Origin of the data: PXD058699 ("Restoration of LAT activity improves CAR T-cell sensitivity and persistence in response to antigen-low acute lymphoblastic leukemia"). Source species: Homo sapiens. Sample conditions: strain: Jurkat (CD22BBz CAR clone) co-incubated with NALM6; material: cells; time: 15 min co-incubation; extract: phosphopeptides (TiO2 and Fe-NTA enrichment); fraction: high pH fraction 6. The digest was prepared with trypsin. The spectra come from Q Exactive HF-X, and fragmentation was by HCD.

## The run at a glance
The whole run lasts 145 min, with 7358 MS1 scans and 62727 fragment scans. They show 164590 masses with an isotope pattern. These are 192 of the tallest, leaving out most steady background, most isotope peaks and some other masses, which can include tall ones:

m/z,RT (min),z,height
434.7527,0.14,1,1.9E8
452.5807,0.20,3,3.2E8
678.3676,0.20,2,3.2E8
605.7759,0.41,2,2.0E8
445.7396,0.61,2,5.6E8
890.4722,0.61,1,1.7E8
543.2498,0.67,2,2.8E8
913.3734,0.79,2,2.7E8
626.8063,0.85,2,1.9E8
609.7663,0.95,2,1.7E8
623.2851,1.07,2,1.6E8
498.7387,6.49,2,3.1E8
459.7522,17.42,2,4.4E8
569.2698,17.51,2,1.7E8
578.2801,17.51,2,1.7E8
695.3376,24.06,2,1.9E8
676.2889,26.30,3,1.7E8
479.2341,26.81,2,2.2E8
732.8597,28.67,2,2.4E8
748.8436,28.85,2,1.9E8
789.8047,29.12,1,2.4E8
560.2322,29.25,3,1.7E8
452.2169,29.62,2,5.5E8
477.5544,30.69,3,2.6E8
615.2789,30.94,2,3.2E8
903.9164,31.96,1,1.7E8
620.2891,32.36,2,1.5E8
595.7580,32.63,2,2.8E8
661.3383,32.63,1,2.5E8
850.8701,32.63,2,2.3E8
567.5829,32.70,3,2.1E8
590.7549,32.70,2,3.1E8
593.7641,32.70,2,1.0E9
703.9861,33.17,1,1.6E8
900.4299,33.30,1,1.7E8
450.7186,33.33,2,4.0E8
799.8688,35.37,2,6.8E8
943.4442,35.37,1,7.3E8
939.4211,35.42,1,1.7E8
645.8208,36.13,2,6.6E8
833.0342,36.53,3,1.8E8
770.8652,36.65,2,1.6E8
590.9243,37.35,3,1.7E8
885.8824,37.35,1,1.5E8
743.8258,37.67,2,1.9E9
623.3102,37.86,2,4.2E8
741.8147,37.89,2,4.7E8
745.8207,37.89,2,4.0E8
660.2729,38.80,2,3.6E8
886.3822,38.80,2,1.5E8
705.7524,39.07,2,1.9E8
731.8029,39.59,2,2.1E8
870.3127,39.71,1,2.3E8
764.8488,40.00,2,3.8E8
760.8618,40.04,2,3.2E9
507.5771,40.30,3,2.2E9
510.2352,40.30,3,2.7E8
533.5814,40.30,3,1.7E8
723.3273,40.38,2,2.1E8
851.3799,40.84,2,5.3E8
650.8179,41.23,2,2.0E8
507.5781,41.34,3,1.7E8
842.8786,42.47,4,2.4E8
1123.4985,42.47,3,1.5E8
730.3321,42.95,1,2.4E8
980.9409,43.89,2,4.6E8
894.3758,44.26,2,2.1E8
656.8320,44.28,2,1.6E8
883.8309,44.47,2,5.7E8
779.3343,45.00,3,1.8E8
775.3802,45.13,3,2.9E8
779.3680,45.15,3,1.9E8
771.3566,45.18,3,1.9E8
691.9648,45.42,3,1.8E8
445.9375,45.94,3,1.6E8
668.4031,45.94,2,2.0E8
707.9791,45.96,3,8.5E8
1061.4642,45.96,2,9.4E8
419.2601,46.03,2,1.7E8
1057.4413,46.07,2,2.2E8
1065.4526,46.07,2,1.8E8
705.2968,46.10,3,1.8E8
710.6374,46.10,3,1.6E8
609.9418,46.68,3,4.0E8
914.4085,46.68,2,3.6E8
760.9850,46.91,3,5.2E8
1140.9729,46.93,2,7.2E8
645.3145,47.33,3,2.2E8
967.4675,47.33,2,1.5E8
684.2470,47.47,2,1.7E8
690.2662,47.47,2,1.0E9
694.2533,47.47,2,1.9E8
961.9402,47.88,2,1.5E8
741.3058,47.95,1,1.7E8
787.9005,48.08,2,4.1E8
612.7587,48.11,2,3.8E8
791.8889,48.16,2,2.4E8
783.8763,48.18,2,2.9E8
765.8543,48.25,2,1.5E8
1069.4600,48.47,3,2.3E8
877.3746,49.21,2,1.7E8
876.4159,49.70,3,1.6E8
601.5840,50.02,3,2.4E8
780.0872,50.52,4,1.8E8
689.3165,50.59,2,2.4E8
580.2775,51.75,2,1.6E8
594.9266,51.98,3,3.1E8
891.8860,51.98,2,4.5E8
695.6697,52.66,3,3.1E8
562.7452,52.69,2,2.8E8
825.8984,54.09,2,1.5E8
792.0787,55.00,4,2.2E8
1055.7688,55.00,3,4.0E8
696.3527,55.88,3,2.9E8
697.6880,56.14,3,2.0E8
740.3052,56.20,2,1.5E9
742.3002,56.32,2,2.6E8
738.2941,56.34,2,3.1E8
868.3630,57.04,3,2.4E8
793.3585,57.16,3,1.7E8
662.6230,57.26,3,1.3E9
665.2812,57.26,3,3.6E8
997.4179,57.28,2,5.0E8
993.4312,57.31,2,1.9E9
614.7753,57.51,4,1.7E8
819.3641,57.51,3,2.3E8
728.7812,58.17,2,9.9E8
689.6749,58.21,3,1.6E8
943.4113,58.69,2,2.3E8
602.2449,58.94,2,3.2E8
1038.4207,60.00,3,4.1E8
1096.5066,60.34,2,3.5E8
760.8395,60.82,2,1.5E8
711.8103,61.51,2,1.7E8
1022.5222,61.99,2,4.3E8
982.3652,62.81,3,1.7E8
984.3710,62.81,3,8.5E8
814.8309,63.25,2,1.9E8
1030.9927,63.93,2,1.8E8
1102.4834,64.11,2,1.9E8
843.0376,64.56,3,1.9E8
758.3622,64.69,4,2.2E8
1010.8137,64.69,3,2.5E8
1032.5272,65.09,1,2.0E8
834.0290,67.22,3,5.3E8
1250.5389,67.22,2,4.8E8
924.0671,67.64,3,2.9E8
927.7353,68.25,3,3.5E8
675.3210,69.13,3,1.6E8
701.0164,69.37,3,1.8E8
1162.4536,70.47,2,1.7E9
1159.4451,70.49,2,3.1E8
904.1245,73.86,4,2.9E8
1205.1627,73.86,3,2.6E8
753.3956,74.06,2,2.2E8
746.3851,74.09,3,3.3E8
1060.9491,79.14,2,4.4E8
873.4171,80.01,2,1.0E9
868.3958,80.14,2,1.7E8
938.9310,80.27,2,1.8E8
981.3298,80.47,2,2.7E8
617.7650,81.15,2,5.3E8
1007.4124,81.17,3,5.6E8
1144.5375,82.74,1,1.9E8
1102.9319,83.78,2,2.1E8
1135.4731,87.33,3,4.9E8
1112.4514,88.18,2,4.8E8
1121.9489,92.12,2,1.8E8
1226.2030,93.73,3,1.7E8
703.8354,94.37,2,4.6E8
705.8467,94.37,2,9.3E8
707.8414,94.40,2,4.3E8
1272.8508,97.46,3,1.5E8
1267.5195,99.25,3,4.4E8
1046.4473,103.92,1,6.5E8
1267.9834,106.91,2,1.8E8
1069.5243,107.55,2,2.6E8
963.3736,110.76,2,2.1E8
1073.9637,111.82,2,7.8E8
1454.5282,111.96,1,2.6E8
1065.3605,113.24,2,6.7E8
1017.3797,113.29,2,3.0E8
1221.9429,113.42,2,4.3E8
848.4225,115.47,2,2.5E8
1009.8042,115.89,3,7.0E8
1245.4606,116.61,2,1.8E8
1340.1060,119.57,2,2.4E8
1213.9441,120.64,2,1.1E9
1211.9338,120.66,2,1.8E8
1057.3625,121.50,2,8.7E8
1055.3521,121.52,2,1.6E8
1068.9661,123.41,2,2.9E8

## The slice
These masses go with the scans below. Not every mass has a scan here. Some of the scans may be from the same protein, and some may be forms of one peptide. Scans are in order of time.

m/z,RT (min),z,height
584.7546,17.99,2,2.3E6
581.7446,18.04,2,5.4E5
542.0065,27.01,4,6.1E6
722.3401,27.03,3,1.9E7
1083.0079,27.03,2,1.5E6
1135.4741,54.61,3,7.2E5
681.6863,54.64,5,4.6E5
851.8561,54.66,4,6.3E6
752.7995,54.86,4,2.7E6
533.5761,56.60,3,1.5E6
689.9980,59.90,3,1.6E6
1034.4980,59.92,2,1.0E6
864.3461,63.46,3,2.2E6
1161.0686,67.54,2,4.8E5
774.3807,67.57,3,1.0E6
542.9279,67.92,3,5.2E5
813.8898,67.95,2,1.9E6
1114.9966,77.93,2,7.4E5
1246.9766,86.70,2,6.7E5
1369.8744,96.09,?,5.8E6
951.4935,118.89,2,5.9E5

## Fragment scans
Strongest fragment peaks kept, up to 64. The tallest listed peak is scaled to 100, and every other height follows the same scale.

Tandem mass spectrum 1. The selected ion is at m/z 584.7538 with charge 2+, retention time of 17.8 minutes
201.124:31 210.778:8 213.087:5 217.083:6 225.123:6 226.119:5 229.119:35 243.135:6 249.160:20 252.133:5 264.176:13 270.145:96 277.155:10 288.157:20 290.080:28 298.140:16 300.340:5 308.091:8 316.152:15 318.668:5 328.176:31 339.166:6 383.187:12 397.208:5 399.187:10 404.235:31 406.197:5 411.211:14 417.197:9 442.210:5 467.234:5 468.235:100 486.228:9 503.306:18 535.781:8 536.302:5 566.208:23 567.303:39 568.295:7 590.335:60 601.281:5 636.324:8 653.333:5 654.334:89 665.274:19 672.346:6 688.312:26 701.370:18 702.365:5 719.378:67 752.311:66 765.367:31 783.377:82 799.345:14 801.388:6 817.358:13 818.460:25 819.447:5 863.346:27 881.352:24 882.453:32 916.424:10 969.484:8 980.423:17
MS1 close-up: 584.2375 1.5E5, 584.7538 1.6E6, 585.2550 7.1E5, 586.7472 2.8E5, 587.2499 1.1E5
Peak assignments: 328.176 (y2), 566.208 (y4), 665.274 (y5), 752.311 (y6), 881.352 (y7), 980.423 (y8), 288.157 (b3), 417.197 (b4), 264.176 (y2-CH4SO), 411.211 (y3-H3PO4), 468.235 (y4-H3PO4), 567.303 (y5-H3PO4), 601.281 (y5-CH4SO), 654.334 (y6-H3PO4), 688.312 (y6-CH4SO), 783.377 (y7-H3PO4), 817.358 (y7-CH4SO), 863.346 (y7-H2O), 882.453 (y8-H3PO4), 916.424 (y8-CH4SO), 969.484 (y9-H3PO4), 270.145 (b3-H2O), 399.187 (b4-H2O), 201.124 (internal VE-CO), 217.083 (internal ES), 229.119 (internal VE), 298.140 (internal SVE-H2O), 316.152 (internal SVE)
Proposed peptide: TSVESVGT[Phospho]M[Oxidation]R[Label:13C(6)], 99%
From: Serine/threonine-protein kinase 3 (STK3, Q13188)

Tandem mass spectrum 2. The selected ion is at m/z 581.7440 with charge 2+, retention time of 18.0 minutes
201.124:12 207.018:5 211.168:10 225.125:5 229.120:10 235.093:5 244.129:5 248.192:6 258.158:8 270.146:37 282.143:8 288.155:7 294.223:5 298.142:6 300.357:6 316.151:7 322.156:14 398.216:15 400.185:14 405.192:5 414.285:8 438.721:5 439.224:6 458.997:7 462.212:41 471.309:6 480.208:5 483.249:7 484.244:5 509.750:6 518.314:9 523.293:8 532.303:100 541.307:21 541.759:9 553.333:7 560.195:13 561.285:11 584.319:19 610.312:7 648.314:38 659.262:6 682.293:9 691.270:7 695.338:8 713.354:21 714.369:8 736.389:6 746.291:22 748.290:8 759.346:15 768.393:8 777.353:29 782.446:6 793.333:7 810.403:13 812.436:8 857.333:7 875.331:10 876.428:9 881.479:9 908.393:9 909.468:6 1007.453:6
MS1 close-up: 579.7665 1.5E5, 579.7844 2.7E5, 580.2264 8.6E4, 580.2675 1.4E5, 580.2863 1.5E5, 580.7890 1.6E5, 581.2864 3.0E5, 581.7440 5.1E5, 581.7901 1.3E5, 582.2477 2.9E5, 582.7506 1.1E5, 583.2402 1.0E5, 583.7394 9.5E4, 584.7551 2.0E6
Compared with scan 1, this peptide measures about 6.02 Da lighter. Recurring here: scan 1's b3. Shifted by that mass: scan 1's y2 to 322.156, y4 to 560.195, y5 to 659.262, y6 to 746.291, y7 to 875.331.
Peak assignments: 322.156 (y2), 560.195 (y4), 659.262 (y5), 746.291 (y6), 875.331 (y7), 288.155 (b3), 258.158 (y2-CH4SO), 405.192 (y3-H3PO4), 462.212 (y4-H3PO4), 561.285 (y5-H3PO4), 648.314 (y6-H3PO4), 682.293 (y6-CH4SO), 777.353 (y7-H3PO4), 857.333 (y7-H2O), 876.428 (y8-H3PO4), 438.721 (y8-H3PO4++), 270.146 (b3-H2O), 244.129 (internal SVG), 298.142 (internal SVE-H2O), 316.151 (internal SVE)
Proposed peptide: TSVESVGT[Phospho]M[Oxidation]R, 98%
From: Serine/threonine-protein kinase 3 (STK3, Q13188)

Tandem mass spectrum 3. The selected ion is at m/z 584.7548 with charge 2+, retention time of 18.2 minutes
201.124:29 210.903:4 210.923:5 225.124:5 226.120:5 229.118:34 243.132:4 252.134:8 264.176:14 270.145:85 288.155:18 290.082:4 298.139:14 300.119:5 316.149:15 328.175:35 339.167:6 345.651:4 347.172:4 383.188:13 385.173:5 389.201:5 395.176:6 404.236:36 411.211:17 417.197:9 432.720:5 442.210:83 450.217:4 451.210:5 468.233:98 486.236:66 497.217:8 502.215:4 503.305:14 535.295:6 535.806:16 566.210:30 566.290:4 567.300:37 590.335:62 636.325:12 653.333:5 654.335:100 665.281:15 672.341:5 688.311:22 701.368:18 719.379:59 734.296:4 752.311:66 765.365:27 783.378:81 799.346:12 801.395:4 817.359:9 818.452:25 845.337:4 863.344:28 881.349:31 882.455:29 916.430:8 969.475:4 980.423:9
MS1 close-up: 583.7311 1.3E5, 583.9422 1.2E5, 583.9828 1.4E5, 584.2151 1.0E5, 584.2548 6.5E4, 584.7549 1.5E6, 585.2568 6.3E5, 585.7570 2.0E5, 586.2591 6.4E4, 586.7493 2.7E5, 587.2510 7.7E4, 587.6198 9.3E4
The same precursor as scan 1 and at about the same time. Recurring here: that scan's b3, b4, y2, y4, y5, y6, y7 and y8.
Peak assignments: 328.175 (y2), 566.210 (y4), 665.281 (y5), 752.311 (y6), 881.349 (y7), 980.423 (y8), 288.155 (b3), 417.197 (b4), 264.176 (y2-CH4SO), 411.211 (y3-H3PO4), 468.233 (y4-H3PO4), 502.215 (y4-CH4SO), 567.300 (y5-H3PO4), 654.335 (y6-H3PO4), 688.311 (y6-CH4SO), 734.296 (y6-H2O), 783.378 (y7-H3PO4), 817.359 (y7-CH4SO), 863.344 (y7-H2O), 969.475 (y9-H3PO4), 270.145 (b3-H2O), 389.201 (a4), 201.124 (internal VE-CO), 229.118 (internal VE), 298.139 (internal SVE-H2O), 316.149 (internal SVE)
Proposed peptide: TSVESVGT[Phospho]M[Oxidation]R[Label:13C(6)], 99%
From: Serine/threonine-protein kinase 3 (STK3, Q13188)

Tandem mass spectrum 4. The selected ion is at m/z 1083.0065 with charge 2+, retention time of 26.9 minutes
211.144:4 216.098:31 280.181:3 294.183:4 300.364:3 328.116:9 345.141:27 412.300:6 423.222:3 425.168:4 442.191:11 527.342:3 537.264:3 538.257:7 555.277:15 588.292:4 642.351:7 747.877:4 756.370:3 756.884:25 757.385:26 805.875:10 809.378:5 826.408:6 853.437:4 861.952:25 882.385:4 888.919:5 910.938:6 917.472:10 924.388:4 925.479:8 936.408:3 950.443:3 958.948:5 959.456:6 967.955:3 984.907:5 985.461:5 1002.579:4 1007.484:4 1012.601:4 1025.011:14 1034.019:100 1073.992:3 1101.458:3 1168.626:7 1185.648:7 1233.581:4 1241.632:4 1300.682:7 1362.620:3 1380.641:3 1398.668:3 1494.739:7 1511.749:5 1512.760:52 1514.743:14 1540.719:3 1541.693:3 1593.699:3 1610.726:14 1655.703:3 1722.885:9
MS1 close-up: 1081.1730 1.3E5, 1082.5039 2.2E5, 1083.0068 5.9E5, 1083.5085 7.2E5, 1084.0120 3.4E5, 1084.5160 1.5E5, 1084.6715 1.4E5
Peak assignments: 280.181 (y2), 412.300 (y3), 642.351 (y5), 757.385 (y6), 924.388 (y7), 1398.668 (y11), 1610.726 (y13), 805.875 (y13++), 910.938 (y15++), 216.098 (b2), 345.141 (b3), 442.191 (b4), 555.277 (b5), 882.385 (b8), 1241.632 (b11), 826.408 (y7-H3PO4), 925.479 (y8-H3PO4), 1185.648 (y10-H3PO4), 1300.682 (y11-H3PO4), 1380.641 (y11-H2O), 1512.760 (y13-H3PO4), 1593.699 (y13-NH3), 756.884 (y13-H3PO4++), 1722.885 (y15-H3PO4), 861.952 (y15-H3PO4++), 328.116 (b3-NH3), 425.168 (b4-NH3), 537.264 (b5-H2O), 538.257 (b5-NH3), 1540.719 (b14-H3PO4), 958.948 (b17-H3PO4++), 1034.019 (precursor-H3PO4++), 1073.992 (precursor-H2O++), 211.144 (internal PI), 423.222 (internal PIPD), 588.292 (internal PDDQK[Label:2H(4)]), 959.456 (b17-H3PO4++ isotope)
Proposed peptide: SQEPIPDDQK[Label:2H(4)]VS[Phospho]DDDK[Label:2H(4)]EK[Label:2H(4)], 99%
From: Protein LYRIC (MTDH, Q86UE4)

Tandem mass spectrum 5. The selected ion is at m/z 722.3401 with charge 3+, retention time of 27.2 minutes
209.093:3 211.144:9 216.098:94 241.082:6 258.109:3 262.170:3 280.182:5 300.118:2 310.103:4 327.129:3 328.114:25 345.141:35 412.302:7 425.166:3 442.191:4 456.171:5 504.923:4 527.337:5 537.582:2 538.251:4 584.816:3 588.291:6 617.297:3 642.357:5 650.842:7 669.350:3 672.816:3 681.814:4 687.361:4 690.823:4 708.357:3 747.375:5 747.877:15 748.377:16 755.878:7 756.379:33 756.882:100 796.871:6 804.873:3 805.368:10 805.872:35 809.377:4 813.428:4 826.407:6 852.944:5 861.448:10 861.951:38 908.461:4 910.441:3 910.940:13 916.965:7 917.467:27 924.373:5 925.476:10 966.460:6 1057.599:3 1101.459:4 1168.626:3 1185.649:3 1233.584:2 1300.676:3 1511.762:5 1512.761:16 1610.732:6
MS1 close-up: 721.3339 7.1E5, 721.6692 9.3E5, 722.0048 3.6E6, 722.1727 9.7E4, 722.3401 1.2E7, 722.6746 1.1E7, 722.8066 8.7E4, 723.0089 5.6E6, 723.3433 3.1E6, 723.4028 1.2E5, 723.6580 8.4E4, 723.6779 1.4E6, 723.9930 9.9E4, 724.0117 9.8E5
The same neutral mass as scan 4, in a different charge state and at about the same time. The peaks in common include that scan's b4, y2, y3, y5, y7, y13, y13++ and y15++.
Peak assignments: 280.182 (y2), 412.302 (y3), 527.337 (y4), 642.357 (y5), 924.373 (y7), 1610.732 (y13), 805.872 (y13++), 910.940 (y15++), 216.098 (b2), 345.141 (b3), 442.191 (b4), 262.170 (y2-H2O), 826.407 (y7-H3PO4), 925.476 (y8-H3PO4), 1057.599 (y9-H3PO4), 1185.649 (y10-H3PO4), 1300.676 (y11-H3PO4), 650.842 (y11-H3PO4++), 690.823 (y11-H2O++), 708.357 (y12-H3PO4++), 1512.761 (y13-H3PO4), 756.882 (y13-H3PO4++), 796.871 (y13-H2O++), 813.428 (y14-H3PO4++), 861.951 (y15-H3PO4++), 966.460 (y16-H2O++), 327.129 (b3-H2O), 328.114 (b3-NH3), 425.166 (b4-NH3), 538.251 (b5-NH3), 211.144 (internal PI), 258.109 (internal QE), 456.171 (internal PDDQ), 588.291 (internal PDDQK[Label:2H(4)]), 687.361 (internal PDDQK[Label:2H(4)]V)
Proposed peptide: SQEPIPDDQK[Label:2H(4)]VS[Phospho]DDDK[Label:2H(4)]EK[Label:2H(4)], 99%
From: Protein LYRIC (MTDH, Q86UE4)

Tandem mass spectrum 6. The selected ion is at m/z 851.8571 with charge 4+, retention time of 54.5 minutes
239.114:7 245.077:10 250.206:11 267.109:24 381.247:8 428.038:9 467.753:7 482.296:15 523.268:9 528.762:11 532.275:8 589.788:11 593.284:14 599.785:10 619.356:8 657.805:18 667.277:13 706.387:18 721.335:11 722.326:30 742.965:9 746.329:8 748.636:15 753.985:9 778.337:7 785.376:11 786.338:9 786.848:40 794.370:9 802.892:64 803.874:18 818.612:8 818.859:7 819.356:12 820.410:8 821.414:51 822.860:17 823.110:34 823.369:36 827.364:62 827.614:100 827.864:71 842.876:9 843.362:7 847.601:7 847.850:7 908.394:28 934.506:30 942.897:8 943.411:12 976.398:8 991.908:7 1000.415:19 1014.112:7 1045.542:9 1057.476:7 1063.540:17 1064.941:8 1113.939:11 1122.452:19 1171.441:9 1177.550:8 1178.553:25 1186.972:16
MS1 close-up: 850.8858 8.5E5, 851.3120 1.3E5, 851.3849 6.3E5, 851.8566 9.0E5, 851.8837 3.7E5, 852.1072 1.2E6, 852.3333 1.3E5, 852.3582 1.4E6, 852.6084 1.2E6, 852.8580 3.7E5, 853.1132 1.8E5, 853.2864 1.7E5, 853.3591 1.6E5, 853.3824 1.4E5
Peak assignments: 250.206 (y2), 381.247 (y3), 482.296 (y4), 619.356 (y5), 706.387 (y6), 821.414 (y7), 934.506 (y8), 467.753 (y8++), 1063.540 (y9), 532.275 (y9++), 589.788 (y10++), 267.109 (b2), 528.762 (b8++), 593.284 (b9++), 657.805 (b10++), 722.326 (b11++), 786.848 (b12++), 908.394 (b14++), 1113.939 (b17++), 1171.441 (b18++), 1045.542 (y9-H2O), 523.268 (y9-H2O++), 746.329 (y13-H3PO4++), 778.337 (b12-NH3++), 942.897 (b15-H3PO4++), 1000.415 (b16-H3PO4++), 1064.941 (b17-H3PO4++), 1122.452 (b18-H3PO4++), 1186.972 (b19-H3PO4++), 239.114 (a2), 827.364 (precursor-H3PO4++++), 847.601 (precursor-NH3++++), 245.077 (internal DE), 827.614 (precursor-H3PO4++++ isotope), 827.864 (precursor-H3PO4++++ 2nd isotope), 847.850 (precursor-NH3++++ isotope)
Proposed peptide: HEEQQR[Label:13C(6)]ELEEEEENS[Phospho]DEDELDSHTMVK[Label:2H(4)], 99%
From: Serine/threonine-protein kinase 3 (STK3, Q13188)

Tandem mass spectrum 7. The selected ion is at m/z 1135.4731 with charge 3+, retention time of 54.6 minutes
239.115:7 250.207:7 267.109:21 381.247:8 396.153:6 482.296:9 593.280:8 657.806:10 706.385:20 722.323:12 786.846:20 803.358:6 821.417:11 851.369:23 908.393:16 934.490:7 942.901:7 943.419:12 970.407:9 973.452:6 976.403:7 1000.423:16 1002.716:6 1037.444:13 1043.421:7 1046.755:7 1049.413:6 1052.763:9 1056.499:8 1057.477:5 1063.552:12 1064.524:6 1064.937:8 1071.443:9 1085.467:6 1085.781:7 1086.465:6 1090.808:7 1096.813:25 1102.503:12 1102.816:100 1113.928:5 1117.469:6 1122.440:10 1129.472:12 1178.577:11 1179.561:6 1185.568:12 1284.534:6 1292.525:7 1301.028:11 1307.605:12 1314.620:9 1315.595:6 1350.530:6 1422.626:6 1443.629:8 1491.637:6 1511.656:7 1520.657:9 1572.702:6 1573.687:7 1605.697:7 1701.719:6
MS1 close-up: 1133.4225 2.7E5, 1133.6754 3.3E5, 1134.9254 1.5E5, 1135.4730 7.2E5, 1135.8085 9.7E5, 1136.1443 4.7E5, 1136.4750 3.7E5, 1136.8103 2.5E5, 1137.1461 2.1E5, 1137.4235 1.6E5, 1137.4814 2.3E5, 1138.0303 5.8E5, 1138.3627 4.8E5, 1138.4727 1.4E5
The same neutral mass as scan 6, at another charge and at about the same time. Shared peaks include scan 6's b17++, y2, y3, y4, y6, y7, y8 and y9.
Peak assignments: 250.207 (y2), 381.247 (y3), 482.296 (y4), 706.385 (y6), 821.417 (y7), 934.490 (y8), 1063.552 (y9), 1178.577 (y10), 1307.605 (y11), 1422.626 (y12), 267.109 (b2), 396.153 (b3), 943.419 (b7), 1056.499 (b8), 1185.568 (b9), 593.280 (b9++), 1314.620 (b10), 657.806 (b10++), 1443.629 (b11), 722.323 (b11++), 1572.702 (b12), 786.846 (b12++), 1701.719 (b13), 851.369 (b13++), 908.393 (b14++), 1049.413 (b16++), 1113.928 (b17++), 1292.525 (b20++), 1491.637 (y13-H3PO4), 1605.697 (y14-H3PO4), 803.358 (y14-H3PO4++), 1520.657 (y25-H3PO4++), 942.901 (b15-H3PO4++), 1000.423 (b16-H3PO4++), 1064.937 (b17-H3PO4++), 1122.440 (b18-H3PO4++), 1301.028 (b21-H3PO4++), 239.115 (a2), 1102.816 (precursor-H3PO4+++), 1129.472 (precursor-H2O+++)
Proposed peptide: HEEQQR[Label:13C(6)]ELEEEEENS[Phospho]DEDELDSHTMVK[Label:2H(4)], 99%
From: Serine/threonine-protein kinase 3 (STK3, Q13188)

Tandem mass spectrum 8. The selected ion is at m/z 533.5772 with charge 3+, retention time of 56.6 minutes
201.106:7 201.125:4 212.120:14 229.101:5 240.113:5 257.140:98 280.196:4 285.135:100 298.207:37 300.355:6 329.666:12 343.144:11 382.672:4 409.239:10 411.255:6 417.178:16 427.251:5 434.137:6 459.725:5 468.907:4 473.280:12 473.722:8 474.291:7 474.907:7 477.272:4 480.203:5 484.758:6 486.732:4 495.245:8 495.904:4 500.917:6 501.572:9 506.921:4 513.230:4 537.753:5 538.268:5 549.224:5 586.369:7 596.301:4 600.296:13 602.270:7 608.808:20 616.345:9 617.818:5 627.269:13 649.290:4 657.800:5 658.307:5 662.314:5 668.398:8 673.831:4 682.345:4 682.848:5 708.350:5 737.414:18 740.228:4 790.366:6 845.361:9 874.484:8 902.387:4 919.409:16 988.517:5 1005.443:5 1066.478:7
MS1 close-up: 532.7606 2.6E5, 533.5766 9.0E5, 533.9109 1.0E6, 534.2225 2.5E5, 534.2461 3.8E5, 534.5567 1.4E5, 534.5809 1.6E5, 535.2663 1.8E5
Peak assignments: 298.207 (y2), 427.251 (y3), 668.398 (y5), 486.732 (y7++), 657.800 (y10++), 285.135 (b2), 513.230 (b4), 627.269 (b5), 382.672 (b6++), 280.196 (y2-H2O), 409.239 (y3-H2O), 737.414 (y6-H3PO4), 874.484 (y7-H3PO4), 988.517 (y8-H3PO4), 608.808 (y10-H3PO4++), 649.290 (y10-NH3++), 682.345 (y11-H3PO4++), 417.178 (b7-H3PO4++), 473.722 (b8-H3PO4++), 537.753 (b9-H3PO4++), 602.270 (b10-H3PO4++), 257.140 (a2), 500.917 (precursor-H3PO4+++), 201.106 (internal PM-CO), 229.101 (internal PM), 343.144 (internal PMN), 480.203 (internal PMNH), 658.307 (y10++ isotope), 682.848 (y11-H3PO4++ isotope)
Proposed peptide: HFPMNHS[Phospho]LQEFK[Label:2H(4)], 99%
From: Phosphatidylinositol 3,4,5-trisphosphate-dependent Rac exchanger 1 protein (PREX1, Q8TCU6)

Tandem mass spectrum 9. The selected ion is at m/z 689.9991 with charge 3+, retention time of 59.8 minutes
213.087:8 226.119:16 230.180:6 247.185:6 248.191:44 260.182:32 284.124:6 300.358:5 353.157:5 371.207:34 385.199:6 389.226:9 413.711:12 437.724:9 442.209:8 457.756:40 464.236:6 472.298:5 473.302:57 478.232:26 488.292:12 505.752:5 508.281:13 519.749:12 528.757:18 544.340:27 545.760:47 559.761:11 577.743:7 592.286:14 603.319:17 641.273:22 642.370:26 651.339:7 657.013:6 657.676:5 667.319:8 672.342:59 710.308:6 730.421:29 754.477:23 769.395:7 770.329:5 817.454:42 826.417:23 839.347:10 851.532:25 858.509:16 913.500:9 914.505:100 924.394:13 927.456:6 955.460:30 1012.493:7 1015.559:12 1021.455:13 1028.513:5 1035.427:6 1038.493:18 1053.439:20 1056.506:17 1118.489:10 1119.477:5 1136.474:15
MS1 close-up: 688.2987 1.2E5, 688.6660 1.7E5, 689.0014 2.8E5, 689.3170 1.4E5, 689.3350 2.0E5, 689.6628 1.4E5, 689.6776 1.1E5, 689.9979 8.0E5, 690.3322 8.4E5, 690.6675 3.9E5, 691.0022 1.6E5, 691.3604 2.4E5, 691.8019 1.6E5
Peak assignments: 248.191 (y2), 473.302 (y4), 544.340 (y5), 730.421 (y6), 817.454 (y7), 914.505 (y8), 457.756 (y8++), 1015.559 (y9), 508.281 (y9++), 260.182 (b2), 389.226 (b3), 488.292 (b4), 603.319 (b5), 924.394 (b8), 1053.439 (b9), 577.743 (b10++), 230.180 (y2-H2O), 672.342 (b6-H3PO4), 769.395 (b7-H3PO4), 385.199 (b7-H3PO4++), 826.417 (b8-H3PO4), 413.711 (b8-H3PO4++), 955.460 (b9-H3PO4), 1035.427 (b9-H2O), 478.232 (b9-H3PO4++), 1056.506 (b10-H3PO4), 1136.474 (b10-H2O), 528.757 (b10-H3PO4++), 226.119 (internal PQ), 284.124 (internal PGE), 442.209 (internal PSWA), 667.319 (internal PSWAPQ)
Proposed peptide: R[Label:13C(6)]PEVDS[Phospho]PGETPSWAPQPK[Label:2H(4)], 99%
From: Uncharacterized protein KIAA1671 (KIAA1671, Q9BY89)

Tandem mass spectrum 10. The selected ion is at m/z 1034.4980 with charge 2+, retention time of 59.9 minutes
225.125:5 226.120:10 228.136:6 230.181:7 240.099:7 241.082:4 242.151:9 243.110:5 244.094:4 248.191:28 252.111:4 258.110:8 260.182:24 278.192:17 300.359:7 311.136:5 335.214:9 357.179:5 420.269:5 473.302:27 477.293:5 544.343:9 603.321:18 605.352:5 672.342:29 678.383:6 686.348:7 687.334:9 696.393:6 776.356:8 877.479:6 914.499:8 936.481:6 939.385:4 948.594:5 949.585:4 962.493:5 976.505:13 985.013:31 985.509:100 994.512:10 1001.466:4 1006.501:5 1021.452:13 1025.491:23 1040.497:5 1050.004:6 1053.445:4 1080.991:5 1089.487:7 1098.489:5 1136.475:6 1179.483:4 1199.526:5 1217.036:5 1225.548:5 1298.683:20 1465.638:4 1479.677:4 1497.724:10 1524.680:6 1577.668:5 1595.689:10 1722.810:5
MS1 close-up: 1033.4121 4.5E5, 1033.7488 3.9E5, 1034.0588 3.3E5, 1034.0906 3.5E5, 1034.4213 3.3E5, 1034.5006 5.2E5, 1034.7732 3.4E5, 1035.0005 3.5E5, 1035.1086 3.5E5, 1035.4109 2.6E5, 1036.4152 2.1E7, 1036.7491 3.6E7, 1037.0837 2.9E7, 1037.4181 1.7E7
The same neutral mass as scan 9, at another charge and at about the same time. The peaks in common include scan 9's b2, b5, b9, y2, y4, y5 and y8.
Peak assignments: 248.191 (y2), 473.302 (y4), 544.343 (y5), 914.499 (y8), 1298.683 (y12), 260.182 (b2), 603.321 (b5), 1053.445 (b9), 1595.689 (b14), 230.181 (y2-H2O), 672.342 (b6-H3PO4), 1136.475 (b10-H2O), 1497.724 (b14-H3PO4), 1577.668 (b14-H2O), 1722.810 (b16-H3PO4), 985.509 (precursor-H3PO4++), 1025.491 (precursor-H2O++), 226.120 (internal PQ)
Proposed peptide: R[Label:13C(6)]PEVDS[Phospho]PGETPSWAPQPK[Label:2H(4)], 90%
From: Uncharacterized protein KIAA1671 (KIAA1671, Q9BY89)

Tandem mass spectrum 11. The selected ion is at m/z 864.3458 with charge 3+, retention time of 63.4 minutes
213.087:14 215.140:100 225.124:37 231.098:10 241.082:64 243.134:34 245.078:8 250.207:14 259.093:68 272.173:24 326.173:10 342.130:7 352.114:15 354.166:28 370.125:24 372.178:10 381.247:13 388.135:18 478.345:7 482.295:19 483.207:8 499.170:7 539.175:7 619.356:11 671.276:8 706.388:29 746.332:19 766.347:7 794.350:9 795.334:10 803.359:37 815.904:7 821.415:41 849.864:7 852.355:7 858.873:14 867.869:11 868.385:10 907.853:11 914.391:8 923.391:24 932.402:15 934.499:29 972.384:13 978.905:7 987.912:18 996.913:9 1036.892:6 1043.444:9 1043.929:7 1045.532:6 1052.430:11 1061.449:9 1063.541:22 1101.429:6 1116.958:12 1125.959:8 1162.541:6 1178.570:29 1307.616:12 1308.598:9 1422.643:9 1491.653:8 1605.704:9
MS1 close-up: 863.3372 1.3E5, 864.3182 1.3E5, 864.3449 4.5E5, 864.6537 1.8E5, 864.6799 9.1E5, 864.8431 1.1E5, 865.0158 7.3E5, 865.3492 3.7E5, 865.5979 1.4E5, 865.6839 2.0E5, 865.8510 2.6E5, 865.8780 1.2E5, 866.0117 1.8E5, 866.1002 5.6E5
Relative to scan 7, the neutral mass is about 813.38 Da lighter. Recurring here: scan 7's y4, y6, y7, y8, y9, y10, y11 and y12. Moved by the same mass: scan 7's b9 to 372.178 (b3 here).
Peak assignments: 250.207 (y2), 381.247 (y3), 482.295 (y4), 619.356 (y5), 706.388 (y6), 821.415 (y7), 934.499 (y8), 1063.541 (y9), 1178.570 (y10), 1307.616 (y11), 1422.643 (y12), 243.134 (b2), 372.178 (b3), 1045.532 (y9-H2O), 1491.653 (y13-H3PO4), 746.332 (y13-H3PO4++), 1605.704 (y14-H3PO4), 803.359 (y14-H3PO4++), 867.869 (y15-H3PO4++), 907.853 (y15-H2O++), 932.402 (y16-H3PO4++), 972.384 (y16-H2O++), 996.913 (y17-H3PO4++), 1061.449 (y18-H3PO4++), 1101.429 (y18-H2O++), 1125.959 (y19-H3PO4++), 225.124 (b2-H2O), 354.166 (b3-H2O), 483.207 (b4-H2O), 215.140 (a2), 231.098 (internal EE-CO), 241.082 (internal EE-H2O), 245.078 (internal DE), 259.093 (internal EE), 370.125 (internal EEE-H2O), 388.135 (internal EEE)
Proposed peptide: ELEEEEENS[Phospho]DEDELDSHTMVK[Label:2H(4)], 99%
From: Serine/threonine-protein kinase 3 (STK3, Q13188)

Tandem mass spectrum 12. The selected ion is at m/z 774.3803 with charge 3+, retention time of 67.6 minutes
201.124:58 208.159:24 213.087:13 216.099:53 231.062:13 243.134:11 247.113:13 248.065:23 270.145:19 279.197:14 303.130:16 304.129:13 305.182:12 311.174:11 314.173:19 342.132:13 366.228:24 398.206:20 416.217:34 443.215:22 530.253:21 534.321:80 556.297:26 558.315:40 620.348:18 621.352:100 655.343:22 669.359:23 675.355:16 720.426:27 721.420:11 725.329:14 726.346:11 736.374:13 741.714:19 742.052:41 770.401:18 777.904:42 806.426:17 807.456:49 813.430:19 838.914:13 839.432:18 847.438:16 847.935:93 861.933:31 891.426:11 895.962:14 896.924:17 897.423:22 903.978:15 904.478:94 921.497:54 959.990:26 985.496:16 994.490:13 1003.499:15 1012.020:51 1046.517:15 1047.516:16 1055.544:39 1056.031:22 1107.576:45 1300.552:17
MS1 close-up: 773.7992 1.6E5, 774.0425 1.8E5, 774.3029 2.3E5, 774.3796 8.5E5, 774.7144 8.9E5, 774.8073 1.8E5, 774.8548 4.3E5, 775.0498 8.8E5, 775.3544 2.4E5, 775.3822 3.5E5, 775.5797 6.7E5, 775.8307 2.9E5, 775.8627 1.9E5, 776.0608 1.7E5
Peak assignments: 208.159 (y2), 279.197 (y3), 366.228 (y4), 534.321 (y6), 621.352 (y7), 311.174 (y7++), 720.426 (y8), 807.456 (y9), 921.497 (y10), 1107.576 (y11), 620.348 (y12++), 777.904 (y15++), 813.430 (y16++), 896.924 (y17++), 201.124 (b2), 416.217 (b4), 904.478 (y10-NH3), 847.935 (y17-H3PO4++), 1012.020 (y20-H3PO4++), 1055.544 (y21-H3PO4++), 270.145 (b3-H2O), 398.206 (b4-H2O), 669.359 (b7-H3PO4), 741.714 (precursor-H3PO4+++), 216.099 (internal SQ), 303.130 (internal SSQ), 742.052 (precursor-H3PO4+++ isotope), 897.423 (y17++ isotope)
Proposed peptide: LSSQIS[Phospho]AGEEK[Label:2H(4)]WNSVSPASAGK[Label:2H(4)], 99%
From: Protein LYRIC (MTDH, Q86UE4)

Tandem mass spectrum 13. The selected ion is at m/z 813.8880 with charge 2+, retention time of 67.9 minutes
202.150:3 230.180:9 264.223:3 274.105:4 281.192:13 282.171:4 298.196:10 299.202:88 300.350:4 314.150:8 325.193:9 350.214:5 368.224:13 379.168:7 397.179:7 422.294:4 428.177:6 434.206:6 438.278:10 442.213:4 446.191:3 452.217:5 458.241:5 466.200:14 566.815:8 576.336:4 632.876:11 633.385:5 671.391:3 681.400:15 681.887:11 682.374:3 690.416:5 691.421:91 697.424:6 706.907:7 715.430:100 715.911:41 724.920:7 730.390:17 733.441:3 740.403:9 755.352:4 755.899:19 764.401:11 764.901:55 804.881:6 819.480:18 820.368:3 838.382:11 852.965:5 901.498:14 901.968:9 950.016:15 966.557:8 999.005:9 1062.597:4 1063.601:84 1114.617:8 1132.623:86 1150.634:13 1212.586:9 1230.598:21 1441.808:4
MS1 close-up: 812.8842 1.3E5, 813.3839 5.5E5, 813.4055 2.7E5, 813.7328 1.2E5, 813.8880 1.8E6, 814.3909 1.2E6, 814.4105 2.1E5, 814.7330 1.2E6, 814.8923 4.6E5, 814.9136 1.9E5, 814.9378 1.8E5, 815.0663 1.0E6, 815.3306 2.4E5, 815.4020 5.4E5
Peak assignments: 325.193 (y3), 438.278 (y4), 691.421 (y7), 819.480 (y8), 966.557 (y9), 1063.601 (y10), 1230.598 (y11), 730.390 (y13++), 397.179 (b3), 1132.623 (y11-H3PO4), 1212.586 (y11-H2O), 566.815 (y11-H3PO4++), 632.876 (y12-H3PO4++), 681.400 (y13-H3PO4++), 299.202 (b3-H3PO4), 379.168 (b3-H2O), 466.200 (b4-H3PO4), 838.382 (b7-H3PO4), 764.901 (precursor-H3PO4++), 804.881 (precursor-H2O++), 230.180 (internal PK[Label:2H(4)])
Proposed peptide: S[Phospho]PK[Label:2H(4)]S[Phospho]PFQPGVLGSR[Label:13C(6)], 99%
From: Uncharacterized protein KIAA1671 (KIAA1671, Q9BY89)

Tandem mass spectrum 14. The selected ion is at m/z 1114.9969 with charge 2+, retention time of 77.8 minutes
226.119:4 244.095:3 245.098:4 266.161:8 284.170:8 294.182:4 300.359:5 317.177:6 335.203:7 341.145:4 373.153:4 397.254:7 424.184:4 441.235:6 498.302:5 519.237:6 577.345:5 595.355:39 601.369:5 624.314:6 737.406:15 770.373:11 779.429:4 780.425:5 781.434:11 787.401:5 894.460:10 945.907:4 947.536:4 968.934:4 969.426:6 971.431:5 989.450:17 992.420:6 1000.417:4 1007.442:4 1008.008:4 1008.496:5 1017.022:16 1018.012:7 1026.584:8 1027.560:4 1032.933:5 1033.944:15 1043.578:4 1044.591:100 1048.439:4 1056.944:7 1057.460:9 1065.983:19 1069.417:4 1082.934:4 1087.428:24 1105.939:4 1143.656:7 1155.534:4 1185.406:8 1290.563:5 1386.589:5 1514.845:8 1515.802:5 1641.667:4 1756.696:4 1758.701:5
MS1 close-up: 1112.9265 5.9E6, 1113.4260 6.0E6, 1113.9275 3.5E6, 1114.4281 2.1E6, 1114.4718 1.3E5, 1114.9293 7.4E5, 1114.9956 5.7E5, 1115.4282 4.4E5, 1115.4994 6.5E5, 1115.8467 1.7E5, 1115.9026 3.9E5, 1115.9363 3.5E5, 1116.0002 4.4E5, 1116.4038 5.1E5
Peak assignments: 266.161 (y2), 624.314 (y5), 737.406 (y6), 947.536 (y8), 1044.591 (y9), 1143.656 (y10), 1185.406 (b10), 1026.584 (y9-H2O), 1027.560 (y9-NH3), 519.237 (b5-H3PO4), 1087.428 (b10-H3PO4), 294.182 (internal VPP)
Proposed peptide: S[Phospho]DSDK[Label:2H(4)]SSS[Phospho]QVPPILQETDK[Label:2H(4)], 35%; else S[Phospho]DSDK[Label:2H(4)]SS[Phospho]SQVPPILQETDK[Label:2H(4)], 25%; else S[Phospho]DSDK[Label:2H(4)]S[Phospho]SSQVPPILQETDK[Label:2H(4)], 20%; else other, 20%
The fragments leave the site open.
From: Protein LYRIC (MTDH, Q86UE4), if the peptide is right

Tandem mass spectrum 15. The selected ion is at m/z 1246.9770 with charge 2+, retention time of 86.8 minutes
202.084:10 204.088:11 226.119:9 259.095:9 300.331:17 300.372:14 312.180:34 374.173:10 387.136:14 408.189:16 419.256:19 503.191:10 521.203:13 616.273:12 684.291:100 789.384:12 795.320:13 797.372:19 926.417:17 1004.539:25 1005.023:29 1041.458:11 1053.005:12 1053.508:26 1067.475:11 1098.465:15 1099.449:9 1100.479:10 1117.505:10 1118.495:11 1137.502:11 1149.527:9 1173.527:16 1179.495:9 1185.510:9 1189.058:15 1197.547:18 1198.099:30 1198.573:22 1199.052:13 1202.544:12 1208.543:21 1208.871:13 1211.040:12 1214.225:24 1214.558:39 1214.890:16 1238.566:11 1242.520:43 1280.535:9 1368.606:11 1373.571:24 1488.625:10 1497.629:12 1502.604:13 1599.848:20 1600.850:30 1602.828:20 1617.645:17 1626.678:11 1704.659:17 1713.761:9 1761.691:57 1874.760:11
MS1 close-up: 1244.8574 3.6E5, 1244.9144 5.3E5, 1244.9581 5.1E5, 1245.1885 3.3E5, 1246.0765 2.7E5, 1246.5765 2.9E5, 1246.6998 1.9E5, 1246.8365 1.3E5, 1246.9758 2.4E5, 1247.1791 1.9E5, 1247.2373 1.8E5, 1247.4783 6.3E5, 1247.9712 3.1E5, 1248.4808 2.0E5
Peak assignments: 312.180 (y2), 684.291 (y5), 797.372 (y6), 926.417 (y7), 1041.458 (y8), 1098.465 (y9), 1185.510 (y10), 1242.520 (y11), 1373.571 (y12), 1502.604 (y13), 1617.645 (y14), 1704.659 (y15), 1761.691 (y16), 1874.760 (y17), 202.084 (b2), 521.203 (b5-H3PO4)
Proposed peptide: SNSS[Phospho]YLGSDEMGSGDELPC[Carbamidomethyl]DMR[Label:13C(6)], 50%; else SNS[Phospho]SYLGSDEMGSGDELPC[Carbamidomethyl]DMR[Label:13C(6)], 35%; else S[Phospho]NSSYLGSDEMGSGDELPC[Carbamidomethyl]DMR[Label:13C(6)], 10%
The fragments leave the site open.
From: Phosphatidylinositol 3,4,5-trisphosphate-dependent Rac exchanger 1 protein (PREX1, Q8TCU6)

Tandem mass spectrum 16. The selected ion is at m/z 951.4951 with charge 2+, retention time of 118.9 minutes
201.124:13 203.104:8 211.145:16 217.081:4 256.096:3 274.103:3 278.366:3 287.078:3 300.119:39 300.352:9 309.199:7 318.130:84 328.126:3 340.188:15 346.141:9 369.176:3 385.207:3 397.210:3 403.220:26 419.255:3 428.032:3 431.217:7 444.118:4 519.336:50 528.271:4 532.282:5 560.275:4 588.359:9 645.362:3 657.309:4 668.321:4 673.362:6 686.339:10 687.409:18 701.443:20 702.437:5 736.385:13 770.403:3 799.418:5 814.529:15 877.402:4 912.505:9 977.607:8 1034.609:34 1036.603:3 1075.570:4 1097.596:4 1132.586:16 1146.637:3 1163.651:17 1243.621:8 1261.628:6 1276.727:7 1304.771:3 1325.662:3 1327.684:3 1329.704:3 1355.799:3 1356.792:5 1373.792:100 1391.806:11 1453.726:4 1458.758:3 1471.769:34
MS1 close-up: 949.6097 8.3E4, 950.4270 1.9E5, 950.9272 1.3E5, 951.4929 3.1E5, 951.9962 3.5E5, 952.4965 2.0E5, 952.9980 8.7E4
Peak assignments: 309.199 (y2), 519.336 (y4), 686.339 (y5), 799.418 (y6), 912.505 (y7), 1075.570 (y8), 1132.586 (y9), 1261.628 (y10), 1471.769 (y12), 736.385 (y12++), 203.104 (b2), 318.130 (b3), 431.217 (b4), 528.271 (b5), 770.403 (b7), 588.359 (y5-H3PO4), 668.321 (y5-H2O), 701.443 (y6-H3PO4), 814.529 (y7-H3PO4), 977.607 (y8-H3PO4), 1034.609 (y9-H3PO4), 1163.651 (y10-H3PO4), 1243.621 (y10-H2O), 1276.727 (y11-H3PO4), 1373.792 (y12-H3PO4), 687.409 (y12-H3PO4++), 300.119 (b3-H2O), 403.220 (a4), 211.145 (internal IP), 217.081 (internal TD), 340.188 (internal PLE), 397.210 (internal PLEG), 560.275 (internal PLEGY), 673.362 (internal PLEGYL)
Proposed peptide: TTDIPLEGYLLS[Phospho]PIQR[Label:13C(6)], 99%
From: Phosphatidylinositol 3,4,5-trisphosphate-dependent Rac exchanger 1 protein (PREX1, Q8TCU6)

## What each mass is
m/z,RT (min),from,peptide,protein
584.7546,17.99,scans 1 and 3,TSVESVGT[Phospho]M[Oxidation]R[Label:13C(6)],STK3
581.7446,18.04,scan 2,TSVESVGT[Phospho]M[Oxidation]R,STK3
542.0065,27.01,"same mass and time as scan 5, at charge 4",SQEPIPDDQK[Label:2H(4)]VS[Phospho]DDDK[Label:2H(4)]EK[Label:2H(4)],MTDH
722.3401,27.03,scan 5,SQEPIPDDQK[Label:2H(4)]VS[Phospho]DDDK[Label:2H(4)]EK[Label:2H(4)],MTDH
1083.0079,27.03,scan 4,SQEPIPDDQK[Label:2H(4)]VS[Phospho]DDDK[Label:2H(4)]EK[Label:2H(4)],MTDH
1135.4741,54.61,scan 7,HEEQQR[Label:13C(6)]ELEEEEENS[Phospho]DEDELDSHTMVK[Label:2H(4)],STK3
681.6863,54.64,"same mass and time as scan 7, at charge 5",HEEQQR[Label:13C(6)]ELEEEEENS[Phospho]DEDELDSHTMVK[Label:2H(4)],STK3
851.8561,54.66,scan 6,HEEQQR[Label:13C(6)]ELEEEEENS[Phospho]DEDELDSHTMVK[Label:2H(4)],STK3
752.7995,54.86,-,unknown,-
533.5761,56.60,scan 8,HFPMNHS[Phospho]LQEFK[Label:2H(4)],PREX1
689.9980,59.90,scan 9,R[Label:13C(6)]PEVDS[Phospho]PGETPSWAPQPK[Label:2H(4)],KIAA1671
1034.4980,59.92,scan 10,R[Label:13C(6)]PEVDS[Phospho]PGETPSWAPQPK[Label:2H(4)],KIAA1671
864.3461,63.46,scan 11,ELEEEEENS[Phospho]DEDELDSHTMVK[Label:2H(4)],STK3
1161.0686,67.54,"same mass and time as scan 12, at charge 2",LSSQIS[Phospho]AGEEK[Label:2H(4)]WNSVSPASAGK[Label:2H(4)],MTDH
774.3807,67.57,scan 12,LSSQIS[Phospho]AGEEK[Label:2H(4)]WNSVSPASAGK[Label:2H(4)],MTDH
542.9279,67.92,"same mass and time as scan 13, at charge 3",S[Phospho]PK[Label:2H(4)]S[Phospho]PFQPGVLGSR[Label:13C(6)],KIAA1671
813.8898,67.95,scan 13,S[Phospho]PK[Label:2H(4)]S[Phospho]PFQPGVLGSR[Label:13C(6)],KIAA1671
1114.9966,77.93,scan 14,S[Phospho]DSDK[Label:2H(4)]SSS[Phospho]QVPPILQETDK[Label:2H(4)] (only a guess),"MTDH, if the peptide is right"
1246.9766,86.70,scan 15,SNSS[Phospho]YLGSDEMGSGDELPC[Carbamidomethyl]DMR[Label:13C(6)] (site uncertain),PREX1
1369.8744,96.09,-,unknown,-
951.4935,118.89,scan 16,TTDIPLEGYLLS[Phospho]PIQR[Label:13C(6)],PREX1

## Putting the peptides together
- Scans 1, 2, 3, 6, 7 and 11: 3 peptides of Serine/threonine-protein kinase 3 (STK3, Q13188). These scans cover residues 302-338 of its 491 residues.
- Scans 4, 5 and 12: 2 peptides of Protein LYRIC (MTDH, Q86UE4). These scans cover residues 293-314 and 415-432 of its 582 residues. Scan 14 may belong here too.
- Scans 8, 15 and 16: 3 peptides of Phosphatidylinositol 3,4,5-trisphosphate-dependent Rac exchanger 1 protein (PREX1, Q8TCU6). These scans cover residues 183-198, 1188-1209 and 1250-1261 of its 1659 residues.
- Scans 9, 10 and 13: 2 peptides of Uncharacterized protein KIAA1671 (KIAA1671, Q9BY89). These scans cover residues 1739-1770 of its 1806 residues.